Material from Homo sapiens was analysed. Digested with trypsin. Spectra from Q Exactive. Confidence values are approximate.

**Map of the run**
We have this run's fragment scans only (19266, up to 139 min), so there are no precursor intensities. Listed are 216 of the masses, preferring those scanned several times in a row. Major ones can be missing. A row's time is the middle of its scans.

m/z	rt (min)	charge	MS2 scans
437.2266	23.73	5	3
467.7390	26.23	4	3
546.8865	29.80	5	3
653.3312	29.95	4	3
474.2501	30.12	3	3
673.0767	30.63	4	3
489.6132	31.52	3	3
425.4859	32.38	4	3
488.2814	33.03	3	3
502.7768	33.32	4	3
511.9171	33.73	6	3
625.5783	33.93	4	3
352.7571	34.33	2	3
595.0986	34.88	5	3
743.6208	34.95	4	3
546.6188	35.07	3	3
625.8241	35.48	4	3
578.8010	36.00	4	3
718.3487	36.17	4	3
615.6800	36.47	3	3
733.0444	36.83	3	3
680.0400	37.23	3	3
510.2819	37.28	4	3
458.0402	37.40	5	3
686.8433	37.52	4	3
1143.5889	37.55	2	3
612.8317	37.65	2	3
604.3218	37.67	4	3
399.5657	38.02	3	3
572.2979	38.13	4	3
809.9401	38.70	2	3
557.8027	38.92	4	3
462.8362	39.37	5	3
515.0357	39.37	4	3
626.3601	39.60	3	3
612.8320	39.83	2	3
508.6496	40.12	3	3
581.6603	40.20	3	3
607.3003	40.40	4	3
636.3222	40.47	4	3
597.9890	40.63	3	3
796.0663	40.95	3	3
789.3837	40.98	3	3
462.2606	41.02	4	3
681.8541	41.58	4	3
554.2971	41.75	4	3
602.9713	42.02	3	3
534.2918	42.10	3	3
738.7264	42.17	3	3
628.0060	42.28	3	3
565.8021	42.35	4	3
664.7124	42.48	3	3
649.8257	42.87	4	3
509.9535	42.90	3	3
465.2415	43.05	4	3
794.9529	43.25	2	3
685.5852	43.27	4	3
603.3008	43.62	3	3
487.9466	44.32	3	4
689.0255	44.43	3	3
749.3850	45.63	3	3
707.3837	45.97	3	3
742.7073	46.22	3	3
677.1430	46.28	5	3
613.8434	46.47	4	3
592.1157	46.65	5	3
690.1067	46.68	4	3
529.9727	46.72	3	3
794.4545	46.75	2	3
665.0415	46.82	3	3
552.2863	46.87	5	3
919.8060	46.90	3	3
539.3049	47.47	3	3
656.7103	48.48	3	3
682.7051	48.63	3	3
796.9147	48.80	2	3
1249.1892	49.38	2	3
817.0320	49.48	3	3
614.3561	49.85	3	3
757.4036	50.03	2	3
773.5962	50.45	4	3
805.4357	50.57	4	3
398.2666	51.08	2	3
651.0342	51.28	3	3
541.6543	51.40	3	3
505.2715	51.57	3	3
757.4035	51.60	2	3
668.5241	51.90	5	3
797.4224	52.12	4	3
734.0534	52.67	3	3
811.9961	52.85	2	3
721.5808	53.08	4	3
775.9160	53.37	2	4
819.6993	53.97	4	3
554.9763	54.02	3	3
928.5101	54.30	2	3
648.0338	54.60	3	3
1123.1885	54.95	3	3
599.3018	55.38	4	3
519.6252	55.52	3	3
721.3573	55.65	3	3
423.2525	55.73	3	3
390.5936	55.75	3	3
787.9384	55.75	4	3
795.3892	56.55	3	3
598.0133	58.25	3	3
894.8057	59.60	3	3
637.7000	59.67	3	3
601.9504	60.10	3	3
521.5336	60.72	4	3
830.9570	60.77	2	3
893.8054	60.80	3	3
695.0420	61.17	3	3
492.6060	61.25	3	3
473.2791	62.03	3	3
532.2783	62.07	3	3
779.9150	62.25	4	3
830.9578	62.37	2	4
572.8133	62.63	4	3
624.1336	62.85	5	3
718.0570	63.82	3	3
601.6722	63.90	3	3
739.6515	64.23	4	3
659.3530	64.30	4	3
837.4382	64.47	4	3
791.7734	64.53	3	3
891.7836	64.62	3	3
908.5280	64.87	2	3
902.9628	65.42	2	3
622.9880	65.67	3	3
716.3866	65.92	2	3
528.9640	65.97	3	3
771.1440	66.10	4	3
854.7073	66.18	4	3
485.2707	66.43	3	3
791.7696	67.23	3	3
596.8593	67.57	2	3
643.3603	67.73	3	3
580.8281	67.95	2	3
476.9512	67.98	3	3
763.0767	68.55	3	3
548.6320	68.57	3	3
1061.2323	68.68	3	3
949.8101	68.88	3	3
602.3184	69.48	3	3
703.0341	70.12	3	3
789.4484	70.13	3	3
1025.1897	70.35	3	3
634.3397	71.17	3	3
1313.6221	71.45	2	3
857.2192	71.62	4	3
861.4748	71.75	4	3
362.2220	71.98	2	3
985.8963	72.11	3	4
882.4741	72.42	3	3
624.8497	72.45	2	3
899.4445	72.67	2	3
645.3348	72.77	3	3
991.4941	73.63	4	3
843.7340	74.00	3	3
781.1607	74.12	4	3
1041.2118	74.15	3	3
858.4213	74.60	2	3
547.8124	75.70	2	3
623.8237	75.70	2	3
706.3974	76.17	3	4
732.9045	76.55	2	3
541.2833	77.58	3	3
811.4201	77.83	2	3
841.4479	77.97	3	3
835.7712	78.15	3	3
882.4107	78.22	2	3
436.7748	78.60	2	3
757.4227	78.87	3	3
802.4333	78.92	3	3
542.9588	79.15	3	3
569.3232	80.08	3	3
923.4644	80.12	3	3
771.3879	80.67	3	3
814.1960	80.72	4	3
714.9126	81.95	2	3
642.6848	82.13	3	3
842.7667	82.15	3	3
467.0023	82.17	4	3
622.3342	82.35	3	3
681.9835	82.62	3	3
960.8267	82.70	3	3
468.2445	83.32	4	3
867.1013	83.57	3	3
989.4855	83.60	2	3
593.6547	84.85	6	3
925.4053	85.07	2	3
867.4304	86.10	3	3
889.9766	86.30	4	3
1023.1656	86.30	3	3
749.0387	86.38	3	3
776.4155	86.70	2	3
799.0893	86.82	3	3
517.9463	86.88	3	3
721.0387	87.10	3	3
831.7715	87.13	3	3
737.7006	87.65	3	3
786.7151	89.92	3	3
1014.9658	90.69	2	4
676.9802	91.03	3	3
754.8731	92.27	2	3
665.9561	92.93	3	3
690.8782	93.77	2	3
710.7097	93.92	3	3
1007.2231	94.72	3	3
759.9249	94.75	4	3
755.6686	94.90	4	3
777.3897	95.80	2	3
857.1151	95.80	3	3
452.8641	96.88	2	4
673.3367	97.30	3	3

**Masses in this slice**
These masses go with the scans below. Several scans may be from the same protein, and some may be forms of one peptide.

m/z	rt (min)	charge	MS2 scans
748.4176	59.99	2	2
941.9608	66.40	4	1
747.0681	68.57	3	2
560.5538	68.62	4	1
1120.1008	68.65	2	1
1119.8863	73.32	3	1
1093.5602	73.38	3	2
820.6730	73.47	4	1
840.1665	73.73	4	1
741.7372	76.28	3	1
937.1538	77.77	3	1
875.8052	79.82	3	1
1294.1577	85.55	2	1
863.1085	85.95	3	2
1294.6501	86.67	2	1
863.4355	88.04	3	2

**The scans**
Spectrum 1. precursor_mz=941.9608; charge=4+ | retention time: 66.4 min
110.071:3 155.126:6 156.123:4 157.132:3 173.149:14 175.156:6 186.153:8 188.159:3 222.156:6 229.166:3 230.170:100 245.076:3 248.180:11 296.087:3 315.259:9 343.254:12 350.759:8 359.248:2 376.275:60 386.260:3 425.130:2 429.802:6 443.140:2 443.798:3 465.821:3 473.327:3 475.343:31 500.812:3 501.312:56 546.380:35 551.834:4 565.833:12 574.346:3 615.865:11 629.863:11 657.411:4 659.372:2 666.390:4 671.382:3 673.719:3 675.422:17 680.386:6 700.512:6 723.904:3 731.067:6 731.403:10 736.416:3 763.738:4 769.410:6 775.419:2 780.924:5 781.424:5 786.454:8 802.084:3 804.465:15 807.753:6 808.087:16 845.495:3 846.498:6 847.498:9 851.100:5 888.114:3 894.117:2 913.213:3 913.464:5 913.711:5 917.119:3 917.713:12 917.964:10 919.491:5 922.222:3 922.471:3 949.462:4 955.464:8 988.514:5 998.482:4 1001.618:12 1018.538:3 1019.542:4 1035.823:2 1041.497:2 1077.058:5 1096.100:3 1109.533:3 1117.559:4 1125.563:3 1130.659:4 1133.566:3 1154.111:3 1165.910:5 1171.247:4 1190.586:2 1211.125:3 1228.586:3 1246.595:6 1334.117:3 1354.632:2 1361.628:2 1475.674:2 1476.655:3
Interpretation: (tmt)-IK(tmt)WDEQTSNTK(tmt)GDDDEES(ph)DEEAVK(tmt)
Confidence in the match: 99%
Source protein: U4/U6 small nuclear ribonucleoprotein Prp3 (PRPF3, O43395)
Peak identities: 230.170 -> intact tag; 376.275 -> y1; 501.312 -> b4++; 546.380 -> y3; 475.343 -> y2; 675.422 -> y4; 808.087 -> b15+++ isotope; 804.465 -> y5; 1001.618 -> b4; 343.254 -> b1; 565.833 -> b5++; 629.863 -> b6++; 731.403 -> b13+++ isotope; 315.259 -> a1; 786.454 -> y5-H2O; 350.759 -> b2++; 807.753 -> b15+++; 1246.595 -> y9-H3PO4; 769.410 -> b14+++; 700.512 -> b2; 680.386 -> b7++; 731.067 -> b13+++; 781.424 -> b9++ isotope; 919.491 -> y6; 780.924 -> b9++; 988.514 -> y7-H3PO4; 1117.559 -> y8-H3PO4; 657.411 -> y4-H2O; 1130.659 -> b5; 723.904 -> b8++; 1211.125 -> b15++; 671.382 -> b7-H2O++; 673.719 -> b11+++; 443.798 -> b3++; 1476.655 -> y11-H3PO4; 245.076 -> internal DE; 1096.100 -> b13++; 659.372 -> internal K(tmt)WD; 1361.628 -> y10-H3PO4; 359.248 -> y1-NH3

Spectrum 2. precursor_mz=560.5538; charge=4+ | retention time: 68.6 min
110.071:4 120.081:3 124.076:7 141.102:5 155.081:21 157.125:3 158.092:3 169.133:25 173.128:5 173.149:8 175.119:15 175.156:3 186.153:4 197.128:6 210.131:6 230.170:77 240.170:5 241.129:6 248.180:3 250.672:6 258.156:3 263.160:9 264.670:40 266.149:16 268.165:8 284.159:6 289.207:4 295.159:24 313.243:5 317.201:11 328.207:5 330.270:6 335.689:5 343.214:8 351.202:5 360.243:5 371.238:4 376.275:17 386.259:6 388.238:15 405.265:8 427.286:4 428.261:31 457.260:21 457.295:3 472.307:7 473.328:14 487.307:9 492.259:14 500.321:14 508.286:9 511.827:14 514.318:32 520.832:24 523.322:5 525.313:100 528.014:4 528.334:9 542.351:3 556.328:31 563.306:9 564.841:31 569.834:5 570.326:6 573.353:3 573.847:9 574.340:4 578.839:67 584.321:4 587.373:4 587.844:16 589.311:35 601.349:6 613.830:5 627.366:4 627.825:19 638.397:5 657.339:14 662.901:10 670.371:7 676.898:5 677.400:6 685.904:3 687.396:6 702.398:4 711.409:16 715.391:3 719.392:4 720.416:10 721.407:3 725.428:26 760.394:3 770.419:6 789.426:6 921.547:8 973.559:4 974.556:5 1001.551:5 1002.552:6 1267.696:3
Interpretation: (tmt)-SAS(ph)VNK(tmt)EPVSLPGIM(ox)R
Confidence in the match: 99%
Source protein: LIM domain only protein 7 (LMO7, Q8WWI1)
Peak identities: 525.313 -> y5-CH4SO; 230.170 -> intact tag; 578.839 -> b7-H3PO4++; 589.311 -> y5; 514.318 -> b6-H3PO4++; 428.261 -> y4-CH4SO; 556.328 -> b4-H3PO4; 725.428 -> y7-CH4SO; 295.159 -> y5++; 457.260 -> b3-H3PO4; 627.825 -> b7++; 266.149 -> internal PVS-H2O; 388.238 -> b2; 175.119 -> y1; 492.259 -> y4; 317.201 -> b1; 720.416 -> b10-H3PO4++; 263.160 -> y5-CH4SO++; 563.306 -> b6++; 268.165 -> internal LPG; 921.547 -> y9-CH4SO; 670.371 -> b5-H3PO4; 789.426 -> y7; 601.349 -> internal NK(tmt)E; 284.159 -> internal PVS; 677.400 -> b9-H3PO4++ isotope; 360.243 -> a2; 638.397 -> y6-CH4SO; 676.898 -> b9-H3PO4++; 627.366 -> b8-H3PO4++; 371.238 -> y3-CH4SO; 289.207 -> a1; 702.398 -> y6; 158.092 -> y1-NH3; 760.394 -> b10-H2O++; 258.156 -> y2-CH4SO

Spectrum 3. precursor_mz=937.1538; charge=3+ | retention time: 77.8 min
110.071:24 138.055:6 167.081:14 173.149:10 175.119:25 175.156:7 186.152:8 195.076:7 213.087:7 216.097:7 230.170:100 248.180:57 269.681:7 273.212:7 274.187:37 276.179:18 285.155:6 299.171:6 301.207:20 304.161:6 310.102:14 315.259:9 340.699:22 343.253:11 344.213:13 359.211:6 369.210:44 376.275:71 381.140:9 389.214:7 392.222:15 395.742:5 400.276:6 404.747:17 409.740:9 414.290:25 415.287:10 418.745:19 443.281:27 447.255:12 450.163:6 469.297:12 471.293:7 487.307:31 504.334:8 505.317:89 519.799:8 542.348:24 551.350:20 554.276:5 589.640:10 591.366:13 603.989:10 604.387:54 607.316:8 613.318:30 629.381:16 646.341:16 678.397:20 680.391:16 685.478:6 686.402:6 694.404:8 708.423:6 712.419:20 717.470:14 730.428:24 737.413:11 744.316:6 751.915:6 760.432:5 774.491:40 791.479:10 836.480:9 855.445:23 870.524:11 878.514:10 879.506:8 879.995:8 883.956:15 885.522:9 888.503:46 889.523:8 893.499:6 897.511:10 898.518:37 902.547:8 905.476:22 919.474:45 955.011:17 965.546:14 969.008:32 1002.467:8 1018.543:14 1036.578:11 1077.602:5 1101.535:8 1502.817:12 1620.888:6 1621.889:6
Interpretation: (tmt)-NVVSTPAPS(ph)PDASQLASSLSSQK(tmt)
Confidence in the match: 90%
Also possible: (tmt)-NVVSTPAPSPDAS(ph)QLASSLSSQK(tmt) (10%)
The site of the modification is ambiguous.
Source protein: LIM domain only protein 7 (LMO7, Q8WWI1)
Peak identities for the first candidate: 230.170 -> intact tag; 376.275 -> y1; 898.518 -> b7; 487.307 -> y2-NH3; 443.281 -> b2; 542.348 -> b3; 730.428 -> b5; 712.419 -> b5-H2O; 678.397 -> y4; 629.381 -> b4; 965.546 -> y7; 344.213 -> b1; 591.366 -> y3; 1036.578 -> y8; 870.524 -> a7; 791.479 -> y5; 415.287 -> a2; 878.514 -> y6; 504.334 -> y2

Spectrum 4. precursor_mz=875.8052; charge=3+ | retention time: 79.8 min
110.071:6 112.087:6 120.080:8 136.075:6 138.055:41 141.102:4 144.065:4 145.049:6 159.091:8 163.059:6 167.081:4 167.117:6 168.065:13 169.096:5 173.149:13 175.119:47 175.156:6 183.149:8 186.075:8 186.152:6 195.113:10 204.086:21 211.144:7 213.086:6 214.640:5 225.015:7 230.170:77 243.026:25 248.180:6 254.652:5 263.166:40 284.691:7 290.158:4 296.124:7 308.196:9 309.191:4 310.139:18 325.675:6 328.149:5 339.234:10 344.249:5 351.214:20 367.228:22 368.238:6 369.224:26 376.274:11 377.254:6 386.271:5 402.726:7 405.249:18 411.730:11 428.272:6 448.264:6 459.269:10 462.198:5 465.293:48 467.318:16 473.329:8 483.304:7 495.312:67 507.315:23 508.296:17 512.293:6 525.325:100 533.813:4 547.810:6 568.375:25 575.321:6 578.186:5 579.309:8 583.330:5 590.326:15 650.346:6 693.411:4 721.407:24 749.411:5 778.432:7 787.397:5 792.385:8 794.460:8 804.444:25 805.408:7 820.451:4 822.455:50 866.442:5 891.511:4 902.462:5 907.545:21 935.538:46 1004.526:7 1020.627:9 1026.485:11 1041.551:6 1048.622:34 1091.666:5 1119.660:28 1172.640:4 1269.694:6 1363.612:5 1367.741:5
Interpretation: (tmt)-PPAPETLLAPPPLPST(ph)PDPPRR
Confidence in the match: 65%
Also possible: (tmt)-PPAPETLLAPPPLPS(ph)TPDPPRR (35%)
The site of the modification is ambiguous.
Source protein: Proline and serine-rich protein 2 (PROSER2, Q86WR7)
Peak identities for the first candidate: 525.325 -> y4; 230.170 -> intact tag; 495.312 -> b3; 822.455 -> b6; 175.119 -> y1; 935.538 -> b7; 263.166 -> y4++; 1048.622 -> b8; 1119.660 -> b9; 804.444 -> b6-H2O; 721.407 -> b5; 507.315 -> y4-H2O; 907.545 -> a7; 351.214 -> internal PPR; 310.139 -> internal PDP; 405.249 -> internal PPPL; 508.296 -> y4-NH3; 467.318 -> a3; 308.196 -> internal PPL; 1020.627 -> a8; 794.460 -> a6; 1004.526 -> y9-H3PO4; 112.087 -> Imm-R-NH3; 428.272 -> y3; 214.640 -> y3++; 578.186 -> internal PST(ph)PD; 254.652 -> y4-NH3++; 328.149 -> internal PET; 1091.666 -> a9; 693.411 -> a5

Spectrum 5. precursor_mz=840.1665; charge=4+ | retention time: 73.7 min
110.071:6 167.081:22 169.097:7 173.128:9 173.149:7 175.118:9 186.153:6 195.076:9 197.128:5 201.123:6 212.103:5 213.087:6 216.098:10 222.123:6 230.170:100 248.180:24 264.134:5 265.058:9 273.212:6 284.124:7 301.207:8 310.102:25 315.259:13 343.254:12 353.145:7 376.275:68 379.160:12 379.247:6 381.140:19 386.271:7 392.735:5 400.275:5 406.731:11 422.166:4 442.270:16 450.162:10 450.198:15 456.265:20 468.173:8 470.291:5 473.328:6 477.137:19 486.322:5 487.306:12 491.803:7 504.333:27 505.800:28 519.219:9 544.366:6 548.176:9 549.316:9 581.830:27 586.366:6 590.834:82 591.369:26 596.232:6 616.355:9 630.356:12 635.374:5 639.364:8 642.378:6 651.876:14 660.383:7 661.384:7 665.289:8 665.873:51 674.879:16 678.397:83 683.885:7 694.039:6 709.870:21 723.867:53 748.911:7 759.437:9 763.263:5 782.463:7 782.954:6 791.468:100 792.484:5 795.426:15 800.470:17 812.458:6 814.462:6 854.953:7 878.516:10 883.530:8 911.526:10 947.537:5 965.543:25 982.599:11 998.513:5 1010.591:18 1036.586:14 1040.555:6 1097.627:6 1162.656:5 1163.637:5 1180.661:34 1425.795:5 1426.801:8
Compared with scan 3, this peptide measures about 548.20 Da heavier. Shared peaks include scan 3's y1, y2, y3, y4, y6, y7 and y8.
Interpretation: (tmt)-RTPNNVVST(ph)PAPS(ph)PDASQLASSLSSQK(tmt)
Confidence in the match: 75%
Also possible: (tmt)-RTPNNVVST(ph)PAPSPDAS(ph)QLASSLSSQK(tmt) (20%)
The site of the modification is ambiguous.
Source protein: LIM domain only protein 7 (LMO7, Q8WWI1)
Peak identities for the first candidate: 230.170 -> intact tag; 678.397 -> y4; 590.834 -> b9-H3PO4++; 376.275 -> y1; 723.867 -> b11++; 1180.661 -> b9-H3PO4; 505.800 -> b7++; 504.333 -> y2; 591.369 -> y3; 965.543 -> y7; 456.265 -> b6++; 477.137 -> internal PS(ph)PD; 1010.591 -> b7; 674.879 -> b11-H3PO4++; 795.426 -> b5-NH3; 1036.586 -> y8; 487.306 -> y2-NH3; 630.356 -> y10-H2O++; 406.731 -> b5++; 982.599 -> a7; 911.526 -> b6; 216.098 -> internal SQ; 878.516 -> y6; 549.316 -> b8++; 265.058 -> internal PS(ph); 173.128 -> internal SL-CO; 548.176 -> internal PS(ph)PDA; 883.530 -> a6; 639.364 -> y10++; 386.271 -> b1; 284.124 -> internal PDA; 169.097 -> internal PA; 660.383 -> y4-H2O; 1097.627 -> b8; 213.087 -> internal PD; 812.458 -> b5; 201.123 -> internal SL; 486.322 -> y2-H2O; 212.103 -> internal PN; 470.291 -> b2-NH3; 947.537 -> y7-H2O

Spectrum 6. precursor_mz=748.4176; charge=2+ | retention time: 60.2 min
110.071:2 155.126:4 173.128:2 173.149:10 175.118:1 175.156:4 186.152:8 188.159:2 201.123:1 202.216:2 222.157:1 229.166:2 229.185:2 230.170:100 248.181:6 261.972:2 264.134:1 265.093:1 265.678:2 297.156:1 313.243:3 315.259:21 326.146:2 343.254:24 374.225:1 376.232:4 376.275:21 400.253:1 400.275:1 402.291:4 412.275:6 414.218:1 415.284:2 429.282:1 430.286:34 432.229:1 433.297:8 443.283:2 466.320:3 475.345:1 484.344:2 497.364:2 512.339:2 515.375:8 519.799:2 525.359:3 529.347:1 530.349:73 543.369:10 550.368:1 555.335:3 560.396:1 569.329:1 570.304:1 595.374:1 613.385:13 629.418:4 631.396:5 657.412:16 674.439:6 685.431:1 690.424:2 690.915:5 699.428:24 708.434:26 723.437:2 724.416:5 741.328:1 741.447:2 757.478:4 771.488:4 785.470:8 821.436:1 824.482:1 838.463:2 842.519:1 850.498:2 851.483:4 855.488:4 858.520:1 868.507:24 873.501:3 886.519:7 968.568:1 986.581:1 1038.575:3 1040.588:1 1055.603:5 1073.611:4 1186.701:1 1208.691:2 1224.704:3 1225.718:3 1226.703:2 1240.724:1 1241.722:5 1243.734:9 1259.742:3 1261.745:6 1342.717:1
Interpretation: (tmt)-ISINQT(ph)PGK(tmt)
Confidence in the match: 99%
Source protein: LIM domain only protein 7 (LMO7, Q8WWI1)
Peak identities: 230.170 -> intact tag; 530.349 -> y3; 430.286 -> b2; 343.254 -> b1; 699.428 -> p-H3PO4++; 868.507 -> b6-H3PO4; 315.259 -> a1; 376.275 -> y1; 657.412 -> b4; 613.385 -> y4-H3PO4; 543.369 -> b3; 785.470 -> b5; 515.375 -> a3; 433.297 -> y2; 412.275 -> b2-H2O; 1055.603 -> y8-H3PO4; 402.291 -> a2; 629.418 -> a4; 757.478 -> a5; 855.488 -> y6-H3PO4; 525.359 -> b3-H2O; 173.128 -> internal SI-CO; 512.339 -> y3-H2O; 741.447 -> y5-H3PO4; 415.284 -> y2-H2O; 201.123 -> internal SI; 968.568 -> y7-H3PO4

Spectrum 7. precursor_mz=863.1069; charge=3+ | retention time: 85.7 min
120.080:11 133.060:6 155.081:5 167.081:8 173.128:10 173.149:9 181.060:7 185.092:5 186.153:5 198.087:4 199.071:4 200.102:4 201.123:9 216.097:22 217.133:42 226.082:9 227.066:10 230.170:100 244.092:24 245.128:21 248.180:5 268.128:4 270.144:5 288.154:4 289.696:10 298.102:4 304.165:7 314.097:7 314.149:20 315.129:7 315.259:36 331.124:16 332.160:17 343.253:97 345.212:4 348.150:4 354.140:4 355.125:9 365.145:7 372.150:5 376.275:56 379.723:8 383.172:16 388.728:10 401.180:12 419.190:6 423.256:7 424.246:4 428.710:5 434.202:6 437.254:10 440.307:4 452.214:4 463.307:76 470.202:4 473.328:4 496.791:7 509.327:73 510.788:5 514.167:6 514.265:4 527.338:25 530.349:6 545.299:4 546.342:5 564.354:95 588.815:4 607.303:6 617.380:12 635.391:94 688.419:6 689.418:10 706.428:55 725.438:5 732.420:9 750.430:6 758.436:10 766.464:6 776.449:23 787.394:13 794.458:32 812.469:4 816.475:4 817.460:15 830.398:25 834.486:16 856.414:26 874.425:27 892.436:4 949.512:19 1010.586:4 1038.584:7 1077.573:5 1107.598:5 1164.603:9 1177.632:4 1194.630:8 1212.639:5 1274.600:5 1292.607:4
Interpretation: (tmt)-LPS(ph)PTSPFSSLSQDQAATSK(tmt)
Confidence in the match: 55%
Also possible: (tmt)-LPSPTS(ph)PFSSLSQDQAATSK(tmt) (40%)
The site of the modification is ambiguous.
Source protein: LIM domain only protein 7 (LMO7, Q8WWI1)
Peak identities for the first candidate: 230.170 -> intact tag; 343.253 -> b1; 564.354 -> y3; 635.391 -> y4; 463.307 -> y2; 509.327 -> b3-H3PO4; 376.275 -> y1; 706.428 -> y5; 217.133 -> internal PF-CO; 315.259 -> a1; 794.458 -> b6-H3PO4; 874.425 -> b6-H2O; 244.092 -> internal QD; 216.097 -> internal SQ; 245.128 -> internal PF; 314.149 -> internal SPF-H2O; 949.512 -> y7; 332.160 -> internal SPF; 834.486 -> y6; 331.124 -> internal SQD; 817.460 -> y6-NH3; 787.394 -> b5-H2O; 617.380 -> y4-H2O; 120.080 -> Imm-F; 173.128 -> internal SL-CO; 1164.603 -> y9; 201.123 -> internal SL; 167.081 -> internal SP-H2O; 1038.584 -> b8-H3PO4; 315.129 -> internal DQA; 607.303 -> b3; 419.190 -> internal SPFS; 688.419 -> y5-H2O; 185.092 -> internal SP; 1077.573 -> y8; 270.144 -> internal SSL-H2O; 1212.639 -> b10-H3PO4; 546.342 -> y3-H2O; 372.150 -> internal QDQ; 198.087 -> internal SQ-H2O; 200.102 -> internal QA; 440.307 -> b2; 892.436 -> b6; 1292.607 -> b10-H2O; 288.154 -> internal SSL; 816.475 -> y6-H2O

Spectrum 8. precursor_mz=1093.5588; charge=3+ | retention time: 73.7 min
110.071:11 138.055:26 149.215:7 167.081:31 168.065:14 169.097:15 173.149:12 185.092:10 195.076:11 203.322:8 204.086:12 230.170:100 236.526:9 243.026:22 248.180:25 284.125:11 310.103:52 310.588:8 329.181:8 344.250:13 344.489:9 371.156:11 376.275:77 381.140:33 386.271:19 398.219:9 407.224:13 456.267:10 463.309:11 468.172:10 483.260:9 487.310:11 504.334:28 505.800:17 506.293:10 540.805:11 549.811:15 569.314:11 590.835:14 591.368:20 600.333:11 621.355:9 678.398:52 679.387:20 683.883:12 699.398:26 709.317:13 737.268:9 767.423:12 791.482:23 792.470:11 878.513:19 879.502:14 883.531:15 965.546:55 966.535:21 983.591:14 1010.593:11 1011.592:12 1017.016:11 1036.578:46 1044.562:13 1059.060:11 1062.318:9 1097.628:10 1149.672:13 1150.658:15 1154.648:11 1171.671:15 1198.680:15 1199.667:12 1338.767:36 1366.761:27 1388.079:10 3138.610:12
Interpretation: (tmt)-RTPNNVVSTPAPS(ph)PDASQLASSLSSQK(tmt) isolated at M+1
Confidence in the match: 45%
Also possible: (tmt)-RTPN(deam)NVVSTPAPS(ph)PDASQLASSLSSQK(tmt) (25%); (tmt)-RTPNNVVSTPAPSPDAS(ph)QLASSLSSQK(tmt) isolated at M+1 (20%)
Source protein: LIM domain only protein 7 (LMO7, Q8WWI1)
Peak identities for the first candidate: 230.170 -> intact tag; 376.275 -> y1; 965.546 -> y7; 678.398 -> y4; 1036.578 -> y8; 1338.767 -> a11; 504.334 -> y2; 1366.761 -> b11; 791.482 -> y5; 591.368 -> y3; 386.271 -> b1; 878.513 -> y6; 505.800 -> b7++; 1198.680 -> b9; 590.835 -> b9-H2O++; 1149.672 -> y9; 683.883 -> b11++; 1011.592 -> b7 isotope; 540.805 -> b8-NH3++; 371.156 -> internal PDAS; 1010.593 -> b7; 284.125 -> internal PDA; 1097.628 -> b8; 456.267 -> b6++; 398.219 -> b5-NH3++; 329.181 -> internal SQL

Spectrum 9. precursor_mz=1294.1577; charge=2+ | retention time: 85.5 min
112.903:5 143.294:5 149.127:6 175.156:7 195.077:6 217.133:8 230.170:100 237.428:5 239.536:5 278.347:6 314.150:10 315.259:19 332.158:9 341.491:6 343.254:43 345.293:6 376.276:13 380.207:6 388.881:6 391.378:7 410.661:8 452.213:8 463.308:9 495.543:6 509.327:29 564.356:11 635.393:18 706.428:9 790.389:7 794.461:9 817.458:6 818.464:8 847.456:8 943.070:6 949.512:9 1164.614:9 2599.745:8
Interpretation: (tmt)-LPS(ph)PTSPFSSLSQDQAATSK(tmt)
Confidence in the match: 80%
Also possible: (tmt)-LPSPTS(ph)PFSSLSQDQAATSK(tmt) (15%)
The site of the modification is ambiguous.
Source protein: LIM domain only protein 7 (LMO7, Q8WWI1)
Peak identities for the first candidate: 230.170 -> intact tag; 343.254 -> b1; 509.327 -> b3-H3PO4; 315.259 -> a1; 635.393 -> y4; 376.276 -> y1; 564.356 -> y3; 314.150 -> internal SPF-H2O; 463.308 -> y2; 706.428 -> y5; 794.461 -> b6-H3PO4; 949.512 -> y7; 1164.614 -> y9; 332.158 -> internal SPF; 817.458 -> y6-NH3

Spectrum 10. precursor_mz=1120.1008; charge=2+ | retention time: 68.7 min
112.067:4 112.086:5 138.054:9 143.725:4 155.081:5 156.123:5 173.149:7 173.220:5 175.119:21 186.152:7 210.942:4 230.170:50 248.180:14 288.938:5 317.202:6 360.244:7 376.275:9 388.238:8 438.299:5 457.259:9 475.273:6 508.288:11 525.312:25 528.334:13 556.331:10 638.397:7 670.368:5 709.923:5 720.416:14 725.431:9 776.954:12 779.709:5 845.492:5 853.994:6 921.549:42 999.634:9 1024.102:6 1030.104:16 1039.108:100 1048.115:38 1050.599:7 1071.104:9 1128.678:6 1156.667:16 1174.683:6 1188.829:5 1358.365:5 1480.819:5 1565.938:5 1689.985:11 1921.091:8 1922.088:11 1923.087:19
Same neutral mass as scan 2, in a different charge state and at about the same time. A modification may sit on another residue here, which would move the fragments between the two sites. Shared peaks include that scan's b1, b2 and y1.
Interpretation: (tmt)-SASVNK(tmt)EPVS(ph)LPGIM(ox)R
Confidence in the match: 80%
Also possible: (tmt)-SAS(ph)VNK(tmt)EPVSLPGIM(ox)R (15%)
The site of the modification is ambiguous.
Source protein: LIM domain only protein 7 (LMO7, Q8WWI1)
Peak identities for the first candidate: 230.170 -> intact tag; 525.312 -> y5-CH4SO; 175.119 -> y1; 1156.667 -> b7-H2O; 720.416 -> b10-H3PO4++; 776.954 -> b11-H3PO4++; 556.331 -> b4-H2O; 457.259 -> b3-H2O; 1071.104 -> p-H3PO4++; 388.238 -> b2; 360.244 -> a2; 638.397 -> y6-CH4SO; 853.994 -> b13-H3PO4++; 317.202 -> b1; 475.273 -> b3; 1174.683 -> b7; 670.368 -> b5-H2O; 112.086 -> Imm-R-NH3

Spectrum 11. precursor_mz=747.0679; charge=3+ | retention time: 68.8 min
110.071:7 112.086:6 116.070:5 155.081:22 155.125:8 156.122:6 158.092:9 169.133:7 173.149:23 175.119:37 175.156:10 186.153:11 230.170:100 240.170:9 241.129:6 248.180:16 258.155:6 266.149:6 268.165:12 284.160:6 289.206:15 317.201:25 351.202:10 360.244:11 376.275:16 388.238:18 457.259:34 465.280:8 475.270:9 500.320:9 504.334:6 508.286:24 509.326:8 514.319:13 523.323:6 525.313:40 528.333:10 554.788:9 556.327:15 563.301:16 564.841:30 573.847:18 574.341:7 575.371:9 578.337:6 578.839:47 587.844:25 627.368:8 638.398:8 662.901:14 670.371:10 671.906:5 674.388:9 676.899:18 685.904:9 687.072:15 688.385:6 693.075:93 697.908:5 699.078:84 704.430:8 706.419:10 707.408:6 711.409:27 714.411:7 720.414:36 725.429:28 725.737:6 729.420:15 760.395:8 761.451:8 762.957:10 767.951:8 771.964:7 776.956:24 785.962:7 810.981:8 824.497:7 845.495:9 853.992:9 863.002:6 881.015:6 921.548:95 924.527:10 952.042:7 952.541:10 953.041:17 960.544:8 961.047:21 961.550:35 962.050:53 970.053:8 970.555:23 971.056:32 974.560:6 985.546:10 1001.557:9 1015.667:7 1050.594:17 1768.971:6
Same neutral mass as scan 2, in a different charge state and at about the same time. The peaks in common include that scan's b1, b2, b6++ and y1.
Interpretation: (tmt)-SAS(ph)VNK(tmt)EPVSLPGIM(ox)R
Confidence in the match: 80%
Also possible: (tmt)-SASVNK(tmt)EPVS(ph)LPGIM(ox)R (20%)
The site of the modification is ambiguous.
Source protein: LIM domain only protein 7 (LMO7, Q8WWI1)
Peak identities for the first candidate: 230.170 -> intact tag; 921.548 -> y9-CH4SO; 578.839 -> b7-H3PO4++; 525.313 -> y5-CH4SO; 175.119 -> y1; 720.414 -> b10-H3PO4++; 457.259 -> b3-H3PO4; 725.429 -> y7-CH4SO; 317.201 -> b1; 776.956 -> b11-H3PO4++; 388.238 -> b2; 676.899 -> b9-H3PO4++; 1050.594 -> y10-CH4SO; 563.301 -> b6++; 289.206 -> a1; 556.327 -> b4-H3PO4; 514.319 -> b6-H3PO4++; 268.165 -> internal LPG; 360.244 -> a2; 985.546 -> y9; 670.371 -> b5-H3PO4; 158.092 -> y1-NH3; 853.992 -> b13-H3PO4++; 554.788 -> b6-NH3++; 638.398 -> y6-CH4SO; 627.368 -> b8-H3PO4++; 760.395 -> b10-H2O++; 824.497 -> y8-CH4SO; 714.411 -> p-H3PO4+++; 112.086 -> Imm-R-NH3; 284.160 -> internal PVS; 258.155 -> y2-CH4SO; 266.149 -> internal PVS-H2O; 725.737 -> p-CH4SO+++

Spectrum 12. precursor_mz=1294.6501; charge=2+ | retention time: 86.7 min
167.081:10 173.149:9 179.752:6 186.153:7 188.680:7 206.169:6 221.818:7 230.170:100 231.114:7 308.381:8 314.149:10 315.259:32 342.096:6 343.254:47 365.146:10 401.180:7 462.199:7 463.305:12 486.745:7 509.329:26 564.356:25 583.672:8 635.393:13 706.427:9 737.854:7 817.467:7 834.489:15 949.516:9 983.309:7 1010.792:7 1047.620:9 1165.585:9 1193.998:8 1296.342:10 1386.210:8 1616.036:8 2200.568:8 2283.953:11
Interpretation: (tmt)-LPS(ph)PTSPFSSLSQ(deam)DQAATSK(tmt)
Confidence in the match: 50%
Also possible: (tmt)-LPS(ph)PTSPFSSLSQDQAATSK(tmt) isolated at M+1 (30%); something unlisted (20%)
Either deamidation, or the instrument picked a heavier isotope.
Source protein: LIM domain only protein 7 (LMO7, Q8WWI1), if the peptide is right
Peak identities for the first candidate: 230.170 -> intact tag; 343.254 -> b1; 315.259 -> a1; 509.329 -> b3-H3PO4; 564.356 -> y3; 834.489 -> y6; 635.393 -> y4; 463.305 -> y2; 1165.585 -> y9; 949.516 -> y7; 706.427 -> y5; 817.467 -> y6-NH3

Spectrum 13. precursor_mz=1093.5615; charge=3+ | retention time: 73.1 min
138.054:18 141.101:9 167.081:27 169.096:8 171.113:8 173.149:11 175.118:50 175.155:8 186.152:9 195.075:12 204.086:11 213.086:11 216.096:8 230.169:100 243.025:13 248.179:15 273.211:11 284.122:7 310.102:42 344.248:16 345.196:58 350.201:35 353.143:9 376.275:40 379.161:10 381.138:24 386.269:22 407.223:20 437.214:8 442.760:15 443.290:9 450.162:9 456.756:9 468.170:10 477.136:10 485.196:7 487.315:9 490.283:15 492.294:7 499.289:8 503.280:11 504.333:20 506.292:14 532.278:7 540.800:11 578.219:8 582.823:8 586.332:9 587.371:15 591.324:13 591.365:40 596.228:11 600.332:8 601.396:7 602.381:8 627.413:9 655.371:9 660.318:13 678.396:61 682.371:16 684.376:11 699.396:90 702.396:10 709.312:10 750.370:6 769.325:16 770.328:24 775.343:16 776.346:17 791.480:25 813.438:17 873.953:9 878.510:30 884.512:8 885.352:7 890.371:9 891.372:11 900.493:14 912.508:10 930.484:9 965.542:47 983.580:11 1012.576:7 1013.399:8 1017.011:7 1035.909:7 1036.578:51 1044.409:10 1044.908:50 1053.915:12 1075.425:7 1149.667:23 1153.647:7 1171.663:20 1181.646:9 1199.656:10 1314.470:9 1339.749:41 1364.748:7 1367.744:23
Compared with scan 3, the neutral mass is about 469.22 Da heavier. The peaks in common include that scan's y1, y2, y3, y4, y5, y6, y7 and y8. Shifted by that mass: scan 3's b1 to 813.438 (b5 here), b2 to 912.508 (b6 here), b5 to 1199.656 (b9 here), b7 to 1367.744 (b11 here).
Interpretation: (tmt)-RTPN(deam)NVVSTPAPS(ph)PDASQLASSLSSQK(tmt)
Confidence in the match: 90%
Source protein: LIM domain only protein 7 (LMO7, Q8WWI1)
Peak identities: 230.169 -> intact tag; 699.396 -> b4; 678.396 -> y4; 1036.578 -> y8; 965.542 -> y7; 1339.749 -> a11; 376.275 -> y1; 591.365 -> y3; 350.201 -> b4++; 878.510 -> y6; 791.480 -> y5; 1149.667 -> y9; 1367.744 -> b11; 386.269 -> b1; 1171.663 -> a9; 504.333 -> y2; 407.223 -> b5++; 813.438 -> b5; 682.371 -> b4-NH3; 506.292 -> b7++; 591.324 -> b9-H2O++; 684.376 -> b11++; 540.800 -> b8-H2O++; 912.508 -> b6; 477.136 -> internal PS(ph)PD; 1199.656 -> b9; 1181.646 -> b9-H2O; 456.756 -> b6++; 487.315 -> b2; 600.332 -> b9++; 884.512 -> a6; 284.122 -> internal PDA; 1364.748 -> y11

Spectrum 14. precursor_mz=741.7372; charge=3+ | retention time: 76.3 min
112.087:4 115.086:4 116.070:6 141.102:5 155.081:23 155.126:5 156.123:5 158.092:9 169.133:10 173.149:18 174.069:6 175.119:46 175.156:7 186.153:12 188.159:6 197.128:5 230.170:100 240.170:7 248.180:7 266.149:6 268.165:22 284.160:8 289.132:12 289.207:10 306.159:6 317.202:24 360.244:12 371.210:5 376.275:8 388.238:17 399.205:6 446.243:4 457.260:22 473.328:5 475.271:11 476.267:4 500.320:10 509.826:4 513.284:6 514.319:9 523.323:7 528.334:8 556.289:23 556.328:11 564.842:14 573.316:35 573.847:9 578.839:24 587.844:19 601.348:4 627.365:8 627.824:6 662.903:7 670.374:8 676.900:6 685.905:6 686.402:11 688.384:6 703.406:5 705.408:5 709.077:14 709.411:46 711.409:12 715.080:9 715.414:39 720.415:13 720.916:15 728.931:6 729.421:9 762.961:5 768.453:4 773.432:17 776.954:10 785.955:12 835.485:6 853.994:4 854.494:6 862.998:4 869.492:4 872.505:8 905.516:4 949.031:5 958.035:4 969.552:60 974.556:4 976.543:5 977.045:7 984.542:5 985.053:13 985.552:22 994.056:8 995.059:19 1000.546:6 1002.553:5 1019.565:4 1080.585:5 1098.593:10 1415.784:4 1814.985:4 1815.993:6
Against scan 2, this peptide measures about 16.00 Da lighter. The peaks in common include that scan's b1, b2, b7++ and y1. Shifted by that mass: scan 2's y4 to 476.267, y5 to 573.316, y6 to 686.402, y7 to 773.432.
Interpretation: (tmt)-SAS(ph)VNK(tmt)EPVSLPGIMR
Confidence in the match: 99%
Source protein: LIM domain only protein 7 (LMO7, Q8WWI1)
Peak identities: 230.170 -> intact tag; 969.552 -> y9; 175.119 -> y1; 573.316 -> y5; 578.839 -> b7-H3PO4++; 317.202 -> b1; 556.289 -> y5-NH3; 457.260 -> b3-H3PO4; 268.165 -> internal LPG; 773.432 -> y7; 388.238 -> b2; 720.916 -> b10-H3PO4++ isotope; 709.077 -> p-H3PO4+++; 720.415 -> b10-H3PO4++; 360.244 -> a2; 289.132 -> y2-NH3; 686.402 -> y6; 556.328 -> b4-H3PO4; 1098.593 -> y10; 289.207 -> a1; 776.954 -> b11-H3PO4++; 158.092 -> y1-NH3; 514.319 -> b6-H3PO4++; 670.374 -> b5-H3PO4; 284.160 -> internal PVS; 872.505 -> y8; 627.365 -> b8-H3PO4++; 399.205 -> internal PGIM; 627.824 -> b7++; 676.900 -> b9-H3PO4++; 266.149 -> internal PVS-H2O; 854.494 -> y8-H2O; 306.159 -> y2; 1080.585 -> y10-H2O; 112.087 -> Imm-R-NH3; 476.267 -> y4; 869.492 -> y14-H3PO4++; 853.994 -> b13-H3PO4++; 601.348 -> internal NK(tmt)E

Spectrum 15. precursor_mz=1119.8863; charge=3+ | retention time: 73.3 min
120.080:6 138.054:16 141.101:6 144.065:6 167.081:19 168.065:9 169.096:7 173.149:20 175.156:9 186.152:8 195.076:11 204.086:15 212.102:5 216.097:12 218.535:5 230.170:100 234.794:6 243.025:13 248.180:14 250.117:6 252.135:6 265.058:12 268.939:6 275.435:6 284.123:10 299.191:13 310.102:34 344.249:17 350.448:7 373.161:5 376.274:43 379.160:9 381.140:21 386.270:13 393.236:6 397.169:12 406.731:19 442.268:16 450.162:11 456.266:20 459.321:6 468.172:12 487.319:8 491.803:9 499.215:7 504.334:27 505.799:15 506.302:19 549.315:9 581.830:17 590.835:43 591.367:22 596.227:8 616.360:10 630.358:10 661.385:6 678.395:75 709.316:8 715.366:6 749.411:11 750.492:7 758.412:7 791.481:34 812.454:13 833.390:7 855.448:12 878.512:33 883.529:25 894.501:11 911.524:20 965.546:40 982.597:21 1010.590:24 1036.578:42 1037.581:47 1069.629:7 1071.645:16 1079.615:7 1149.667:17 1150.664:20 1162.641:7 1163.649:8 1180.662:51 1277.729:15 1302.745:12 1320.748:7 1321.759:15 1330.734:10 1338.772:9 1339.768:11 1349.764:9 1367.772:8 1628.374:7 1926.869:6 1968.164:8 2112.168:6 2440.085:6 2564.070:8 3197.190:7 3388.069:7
Relative to scan 13, this peptide measures about 78.97 Da heavier. Shared peaks include scan 13's y2, y3, y4, y5, y6, y7, y8 and y9.
Interpretation: (tmt)-RTPNNVVST(ph)PAPS(ph)PDASQLASSLSSQK(tmt)
Confidence in the match: 70%
Also possible: (tmt)-RTPNNVVST(ph)PAPSPDAS(ph)QLASSLSSQK(tmt) (25%)
The site of the modification is ambiguous.
Source protein: LIM domain only protein 7 (LMO7, Q8WWI1)
Peak identities for the first candidate: 230.170 -> intact tag; 678.395 -> y4; 1180.662 -> b9-H3PO4; 1037.581 -> y8 isotope; 590.835 -> b9-H3PO4++; 376.274 -> y1; 1036.578 -> y8; 965.546 -> y7; 791.481 -> y5; 878.512 -> y6; 504.334 -> y2; 883.529 -> a6; 1010.590 -> b7; 591.367 -> y3; 982.597 -> a7; 456.266 -> b6++; 911.524 -> b6; 1150.664 -> y9 isotope; 506.302 -> b7++ isotope; 406.731 -> b5++; 1149.667 -> y9; 1277.729 -> y10; 505.799 -> b7++; 386.270 -> b1; 812.454 -> b5; 265.058 -> internal PS(ph); 216.097 -> internal SQ; 894.501 -> b6-NH3; 630.358 -> y10-H2O++; 284.123 -> internal PDA; 549.315 -> b8++; 487.319 -> b2; 499.215 -> internal PDASQ; 1079.615 -> b8-H2O; 169.096 -> internal PA; 141.101 -> internal PA-CO; 459.321 -> a2; 212.102 -> internal PN

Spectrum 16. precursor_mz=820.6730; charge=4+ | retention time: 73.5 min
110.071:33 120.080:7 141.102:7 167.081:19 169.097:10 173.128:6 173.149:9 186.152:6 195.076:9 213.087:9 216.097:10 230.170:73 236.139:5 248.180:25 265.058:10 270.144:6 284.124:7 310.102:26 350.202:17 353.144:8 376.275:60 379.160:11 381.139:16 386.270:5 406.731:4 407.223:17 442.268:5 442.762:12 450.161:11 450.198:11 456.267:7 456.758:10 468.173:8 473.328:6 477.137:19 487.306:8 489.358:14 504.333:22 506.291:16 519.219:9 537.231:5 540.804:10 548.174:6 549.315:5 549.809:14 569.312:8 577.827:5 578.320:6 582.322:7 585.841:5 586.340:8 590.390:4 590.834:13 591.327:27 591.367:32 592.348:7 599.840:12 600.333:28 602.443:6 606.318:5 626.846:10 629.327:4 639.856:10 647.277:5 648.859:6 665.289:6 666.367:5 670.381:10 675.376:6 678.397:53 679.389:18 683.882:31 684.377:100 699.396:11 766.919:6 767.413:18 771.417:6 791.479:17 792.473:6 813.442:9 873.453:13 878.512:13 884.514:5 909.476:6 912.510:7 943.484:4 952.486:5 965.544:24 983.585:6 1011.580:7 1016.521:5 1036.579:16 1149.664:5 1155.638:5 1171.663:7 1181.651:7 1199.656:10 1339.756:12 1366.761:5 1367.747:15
Interpretation: (tmt)-RTPN(deam)NVVSTPAPS(ph)PDASQLASSLSSQK(tmt) isolated at M+1
Confidence in the match: 90%
Source protein: LIM domain only protein 7 (LMO7, Q8WWI1)
Peak identities: 684.377 -> b11++; 230.170 -> intact tag; 376.275 -> y1; 678.397 -> y4; 591.367 -> y3; 600.333 -> b9++; 591.327 -> b9-H2O++; 965.544 -> y7; 504.333 -> y2; 477.137 -> internal PS(ph)PD; 767.413 -> b13-H3PO4++; 350.202 -> b4++; 407.223 -> b5++; 791.479 -> y5; 1036.579 -> y8; 506.291 -> b7++; 1367.747 -> b11; 549.809 -> b8++; 878.512 -> y6; 873.453 -> b15-H3PO4++; 1339.756 -> a11; 699.396 -> b4; 456.758 -> b6++; 639.856 -> b10-H2O++; 1199.656 -> b9; 169.097 -> internal PA; 540.804 -> b8-H2O++; 265.058 -> internal PS(ph); 216.097 -> internal SQ; 813.442 -> b5; 213.087 -> internal PN(deam); 487.306 -> y2-NH3; 1011.580 -> b7; 1171.663 -> a9; 141.102 -> internal PA-CO; 284.124 -> internal PDA; 1181.651 -> b9-H2O; 912.510 -> b6; 648.859 -> b10++; 548.174 -> internal PS(ph)PDA; 270.144 -> internal TPA; 675.376 -> b11-H2O++; 983.585 -> a7; 386.270 -> b1; 952.486 -> b17-H3PO4++; 1016.521 -> b18-H3PO4++; 1149.664 -> y9; 884.514 -> a6

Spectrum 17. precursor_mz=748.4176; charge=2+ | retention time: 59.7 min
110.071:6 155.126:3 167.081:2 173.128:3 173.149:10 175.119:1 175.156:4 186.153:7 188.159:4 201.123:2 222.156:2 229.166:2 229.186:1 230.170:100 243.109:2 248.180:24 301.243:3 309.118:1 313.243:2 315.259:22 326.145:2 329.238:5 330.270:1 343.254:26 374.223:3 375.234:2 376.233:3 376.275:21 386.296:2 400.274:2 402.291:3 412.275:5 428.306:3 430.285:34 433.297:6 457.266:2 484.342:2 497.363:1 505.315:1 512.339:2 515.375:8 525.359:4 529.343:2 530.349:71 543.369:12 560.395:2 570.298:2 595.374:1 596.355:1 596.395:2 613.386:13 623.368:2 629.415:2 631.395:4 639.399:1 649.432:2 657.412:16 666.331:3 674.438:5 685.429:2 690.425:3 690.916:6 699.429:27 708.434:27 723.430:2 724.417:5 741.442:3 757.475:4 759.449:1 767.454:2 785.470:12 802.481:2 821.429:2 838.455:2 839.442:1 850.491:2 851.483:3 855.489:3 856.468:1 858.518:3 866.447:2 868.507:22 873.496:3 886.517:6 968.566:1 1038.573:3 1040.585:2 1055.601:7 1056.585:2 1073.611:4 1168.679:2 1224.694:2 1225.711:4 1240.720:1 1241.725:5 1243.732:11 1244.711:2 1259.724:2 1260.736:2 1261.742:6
The same precursor as scan 6. Shared peaks include scan 6's b1, b2, b3, b4, b5, y1, y2 and y3.
Interpretation: (tmt)-ISINQT(ph)PGK(tmt)
Confidence in the match: 99%
Source protein: LIM domain only protein 7 (LMO7, Q8WWI1)
Peak identities: 230.170 -> intact tag; 530.349 -> y3; 430.285 -> b2; 699.429 -> p-H3PO4++; 343.254 -> b1; 315.259 -> a1; 868.507 -> b6-H3PO4; 376.275 -> y1; 657.412 -> b4; 613.386 -> y4-H3PO4; 543.369 -> b3; 785.470 -> b5; 515.375 -> a3; 1055.601 -> y8-H3PO4; 433.297 -> y2; 412.275 -> b2-H2O; 757.475 -> a5; 525.359 -> b3-H2O; 402.291 -> a2; 741.442 -> y5-H3PO4; 855.489 -> y6-H3PO4; 173.128 -> internal SI-CO; 629.415 -> a4; 512.339 -> y3-H2O; 243.109 -> internal NQ; 201.123 -> internal SI; 767.454 -> b5-H2O; 968.566 -> y7-H3PO4; 639.399 -> b4-H2O

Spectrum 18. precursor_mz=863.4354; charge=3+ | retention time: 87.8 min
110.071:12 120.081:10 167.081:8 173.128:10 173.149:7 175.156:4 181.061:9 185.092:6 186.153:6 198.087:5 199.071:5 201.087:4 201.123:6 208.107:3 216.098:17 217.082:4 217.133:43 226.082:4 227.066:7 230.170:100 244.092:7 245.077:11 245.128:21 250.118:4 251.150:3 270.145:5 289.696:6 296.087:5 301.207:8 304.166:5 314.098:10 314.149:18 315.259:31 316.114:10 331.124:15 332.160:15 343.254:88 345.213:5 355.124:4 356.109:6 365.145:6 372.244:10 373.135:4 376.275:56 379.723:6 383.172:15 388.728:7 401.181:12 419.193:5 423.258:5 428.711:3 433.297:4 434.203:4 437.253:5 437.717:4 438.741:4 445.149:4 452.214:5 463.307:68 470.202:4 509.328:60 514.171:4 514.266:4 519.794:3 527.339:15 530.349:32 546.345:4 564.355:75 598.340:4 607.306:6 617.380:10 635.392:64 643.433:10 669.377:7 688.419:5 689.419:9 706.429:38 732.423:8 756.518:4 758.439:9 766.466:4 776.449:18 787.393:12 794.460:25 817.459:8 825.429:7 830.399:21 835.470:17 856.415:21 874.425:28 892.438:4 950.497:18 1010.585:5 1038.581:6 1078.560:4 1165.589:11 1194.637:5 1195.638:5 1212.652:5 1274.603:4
Interpretation: (tmt)-LPSPT(ph)SPFSSLSQDQ(deam)AATSK(tmt)
Confidence in the match: 90%
Source protein: LIM domain only protein 7 (LMO7, Q8WWI1)
Peak identities: 230.170 -> intact tag; 343.254 -> b1; 564.355 -> y3; 463.307 -> y2; 635.392 -> y4; 509.328 -> b3-H2O; 376.275 -> y1; 217.133 -> internal PF-CO; 706.429 -> y5; 315.259 -> a1; 874.425 -> b6-H2O; 794.460 -> b6-H3PO4; 245.128 -> internal PF; 950.497 -> y7; 314.149 -> internal SPF-H2O; 835.470 -> y6; 216.098 -> internal SQ; 332.160 -> internal SPF; 331.124 -> internal SQD; 527.339 -> b3; 787.393 -> b5-H2O; 245.077 -> internal DQ(deam); 1165.589 -> y9; 120.081 -> Imm-F; 316.114 -> internal DQ(deam)A; 617.380 -> y4-H2O; 173.128 -> internal SL-CO; 167.081 -> internal PS-H2O; 817.459 -> y6-H2O; 244.092 -> internal QD; 201.123 -> internal SL; 1038.581 -> b8-H3PO4; 185.092 -> internal PS; 688.419 -> y5-H2O; 1212.652 -> b10-H3PO4; 419.193 -> internal SPFS; 198.087 -> internal SQ-H2O; 201.087 -> internal Q(deam)A; 892.438 -> b6; 217.082 -> internal DQ(deam)-CO; 1078.560 -> y8; 546.345 -> y3-H2O; 373.135 -> internal QDQ(deam)

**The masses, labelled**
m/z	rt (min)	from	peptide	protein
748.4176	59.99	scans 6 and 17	(tmt)-ISINQT(ph)PGK(tmt)	LMO7
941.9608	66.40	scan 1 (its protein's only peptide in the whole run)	(tmt)-IK(tmt)WDEQTSNTK(tmt)GDDDEES(ph)DEEAVK(tmt)	PRPF3 (rests on one peptide)
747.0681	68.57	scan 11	(tmt)-SAS(ph)VNK(tmt)EPVSLPGIM(ox)R (site uncertain)	LMO7
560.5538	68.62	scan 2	(tmt)-SAS(ph)VNK(tmt)EPVSLPGIM(ox)R	LMO7
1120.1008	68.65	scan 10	(tmt)-SASVNK(tmt)EPVS(ph)LPGIM(ox)R (site uncertain)	LMO7
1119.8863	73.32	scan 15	(tmt)-RTPNNVVST(ph)PAPS(ph)PDASQLASSLSSQK(tmt) (site uncertain)	LMO7
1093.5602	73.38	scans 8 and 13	(tmt)-RTPN(deam)NVVSTPAPS(ph)PDASQLASSLSSQK(tmt)	LMO7
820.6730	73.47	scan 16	(tmt)-RTPN(deam)NVVSTPAPS(ph)PDASQLASSLSSQK(tmt) isolated at M+1	LMO7
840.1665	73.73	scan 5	(tmt)-RTPNNVVST(ph)PAPS(ph)PDASQLASSLSSQK(tmt) (site uncertain)	LMO7
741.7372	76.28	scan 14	(tmt)-SAS(ph)VNK(tmt)EPVSLPGIMR	LMO7
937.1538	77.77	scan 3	(tmt)-NVVSTPAPS(ph)PDASQLASSLSSQK(tmt) (site uncertain)	LMO7
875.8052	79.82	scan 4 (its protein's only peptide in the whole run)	(tmt)-PPAPETLLAPPPLPST(ph)PDPPRR (site uncertain)	PROSER2 (rests on one peptide)
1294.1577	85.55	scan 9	(tmt)-LPS(ph)PTSPFSSLSQDQAATSK(tmt) (site uncertain)	LMO7
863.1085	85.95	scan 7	(tmt)-LPS(ph)PTSPFSSLSQDQAATSK(tmt) (site uncertain)	LMO7
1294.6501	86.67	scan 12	(tmt)-LPS(ph)PTSPFSSLSQ(deam)DQAATSK(tmt) (uncertain)	LMO7, if the peptide is right
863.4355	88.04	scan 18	(tmt)-LPSPT(ph)SPFSSLSQDQ(deam)AATSK(tmt)	LMO7

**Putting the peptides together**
- Scans 2, 3, 5, 6, 7, 8, 9, 10, 11, 13, 14, 15, 16, 17 and 18: 5 peptides of LIM domain only protein 7 (LMO7, Q8WWI1). These scans cover residues 948-974, 986-1005, 1043-1051 and 1491-1506 of its 1683 residues. Scan 12 may belong here too.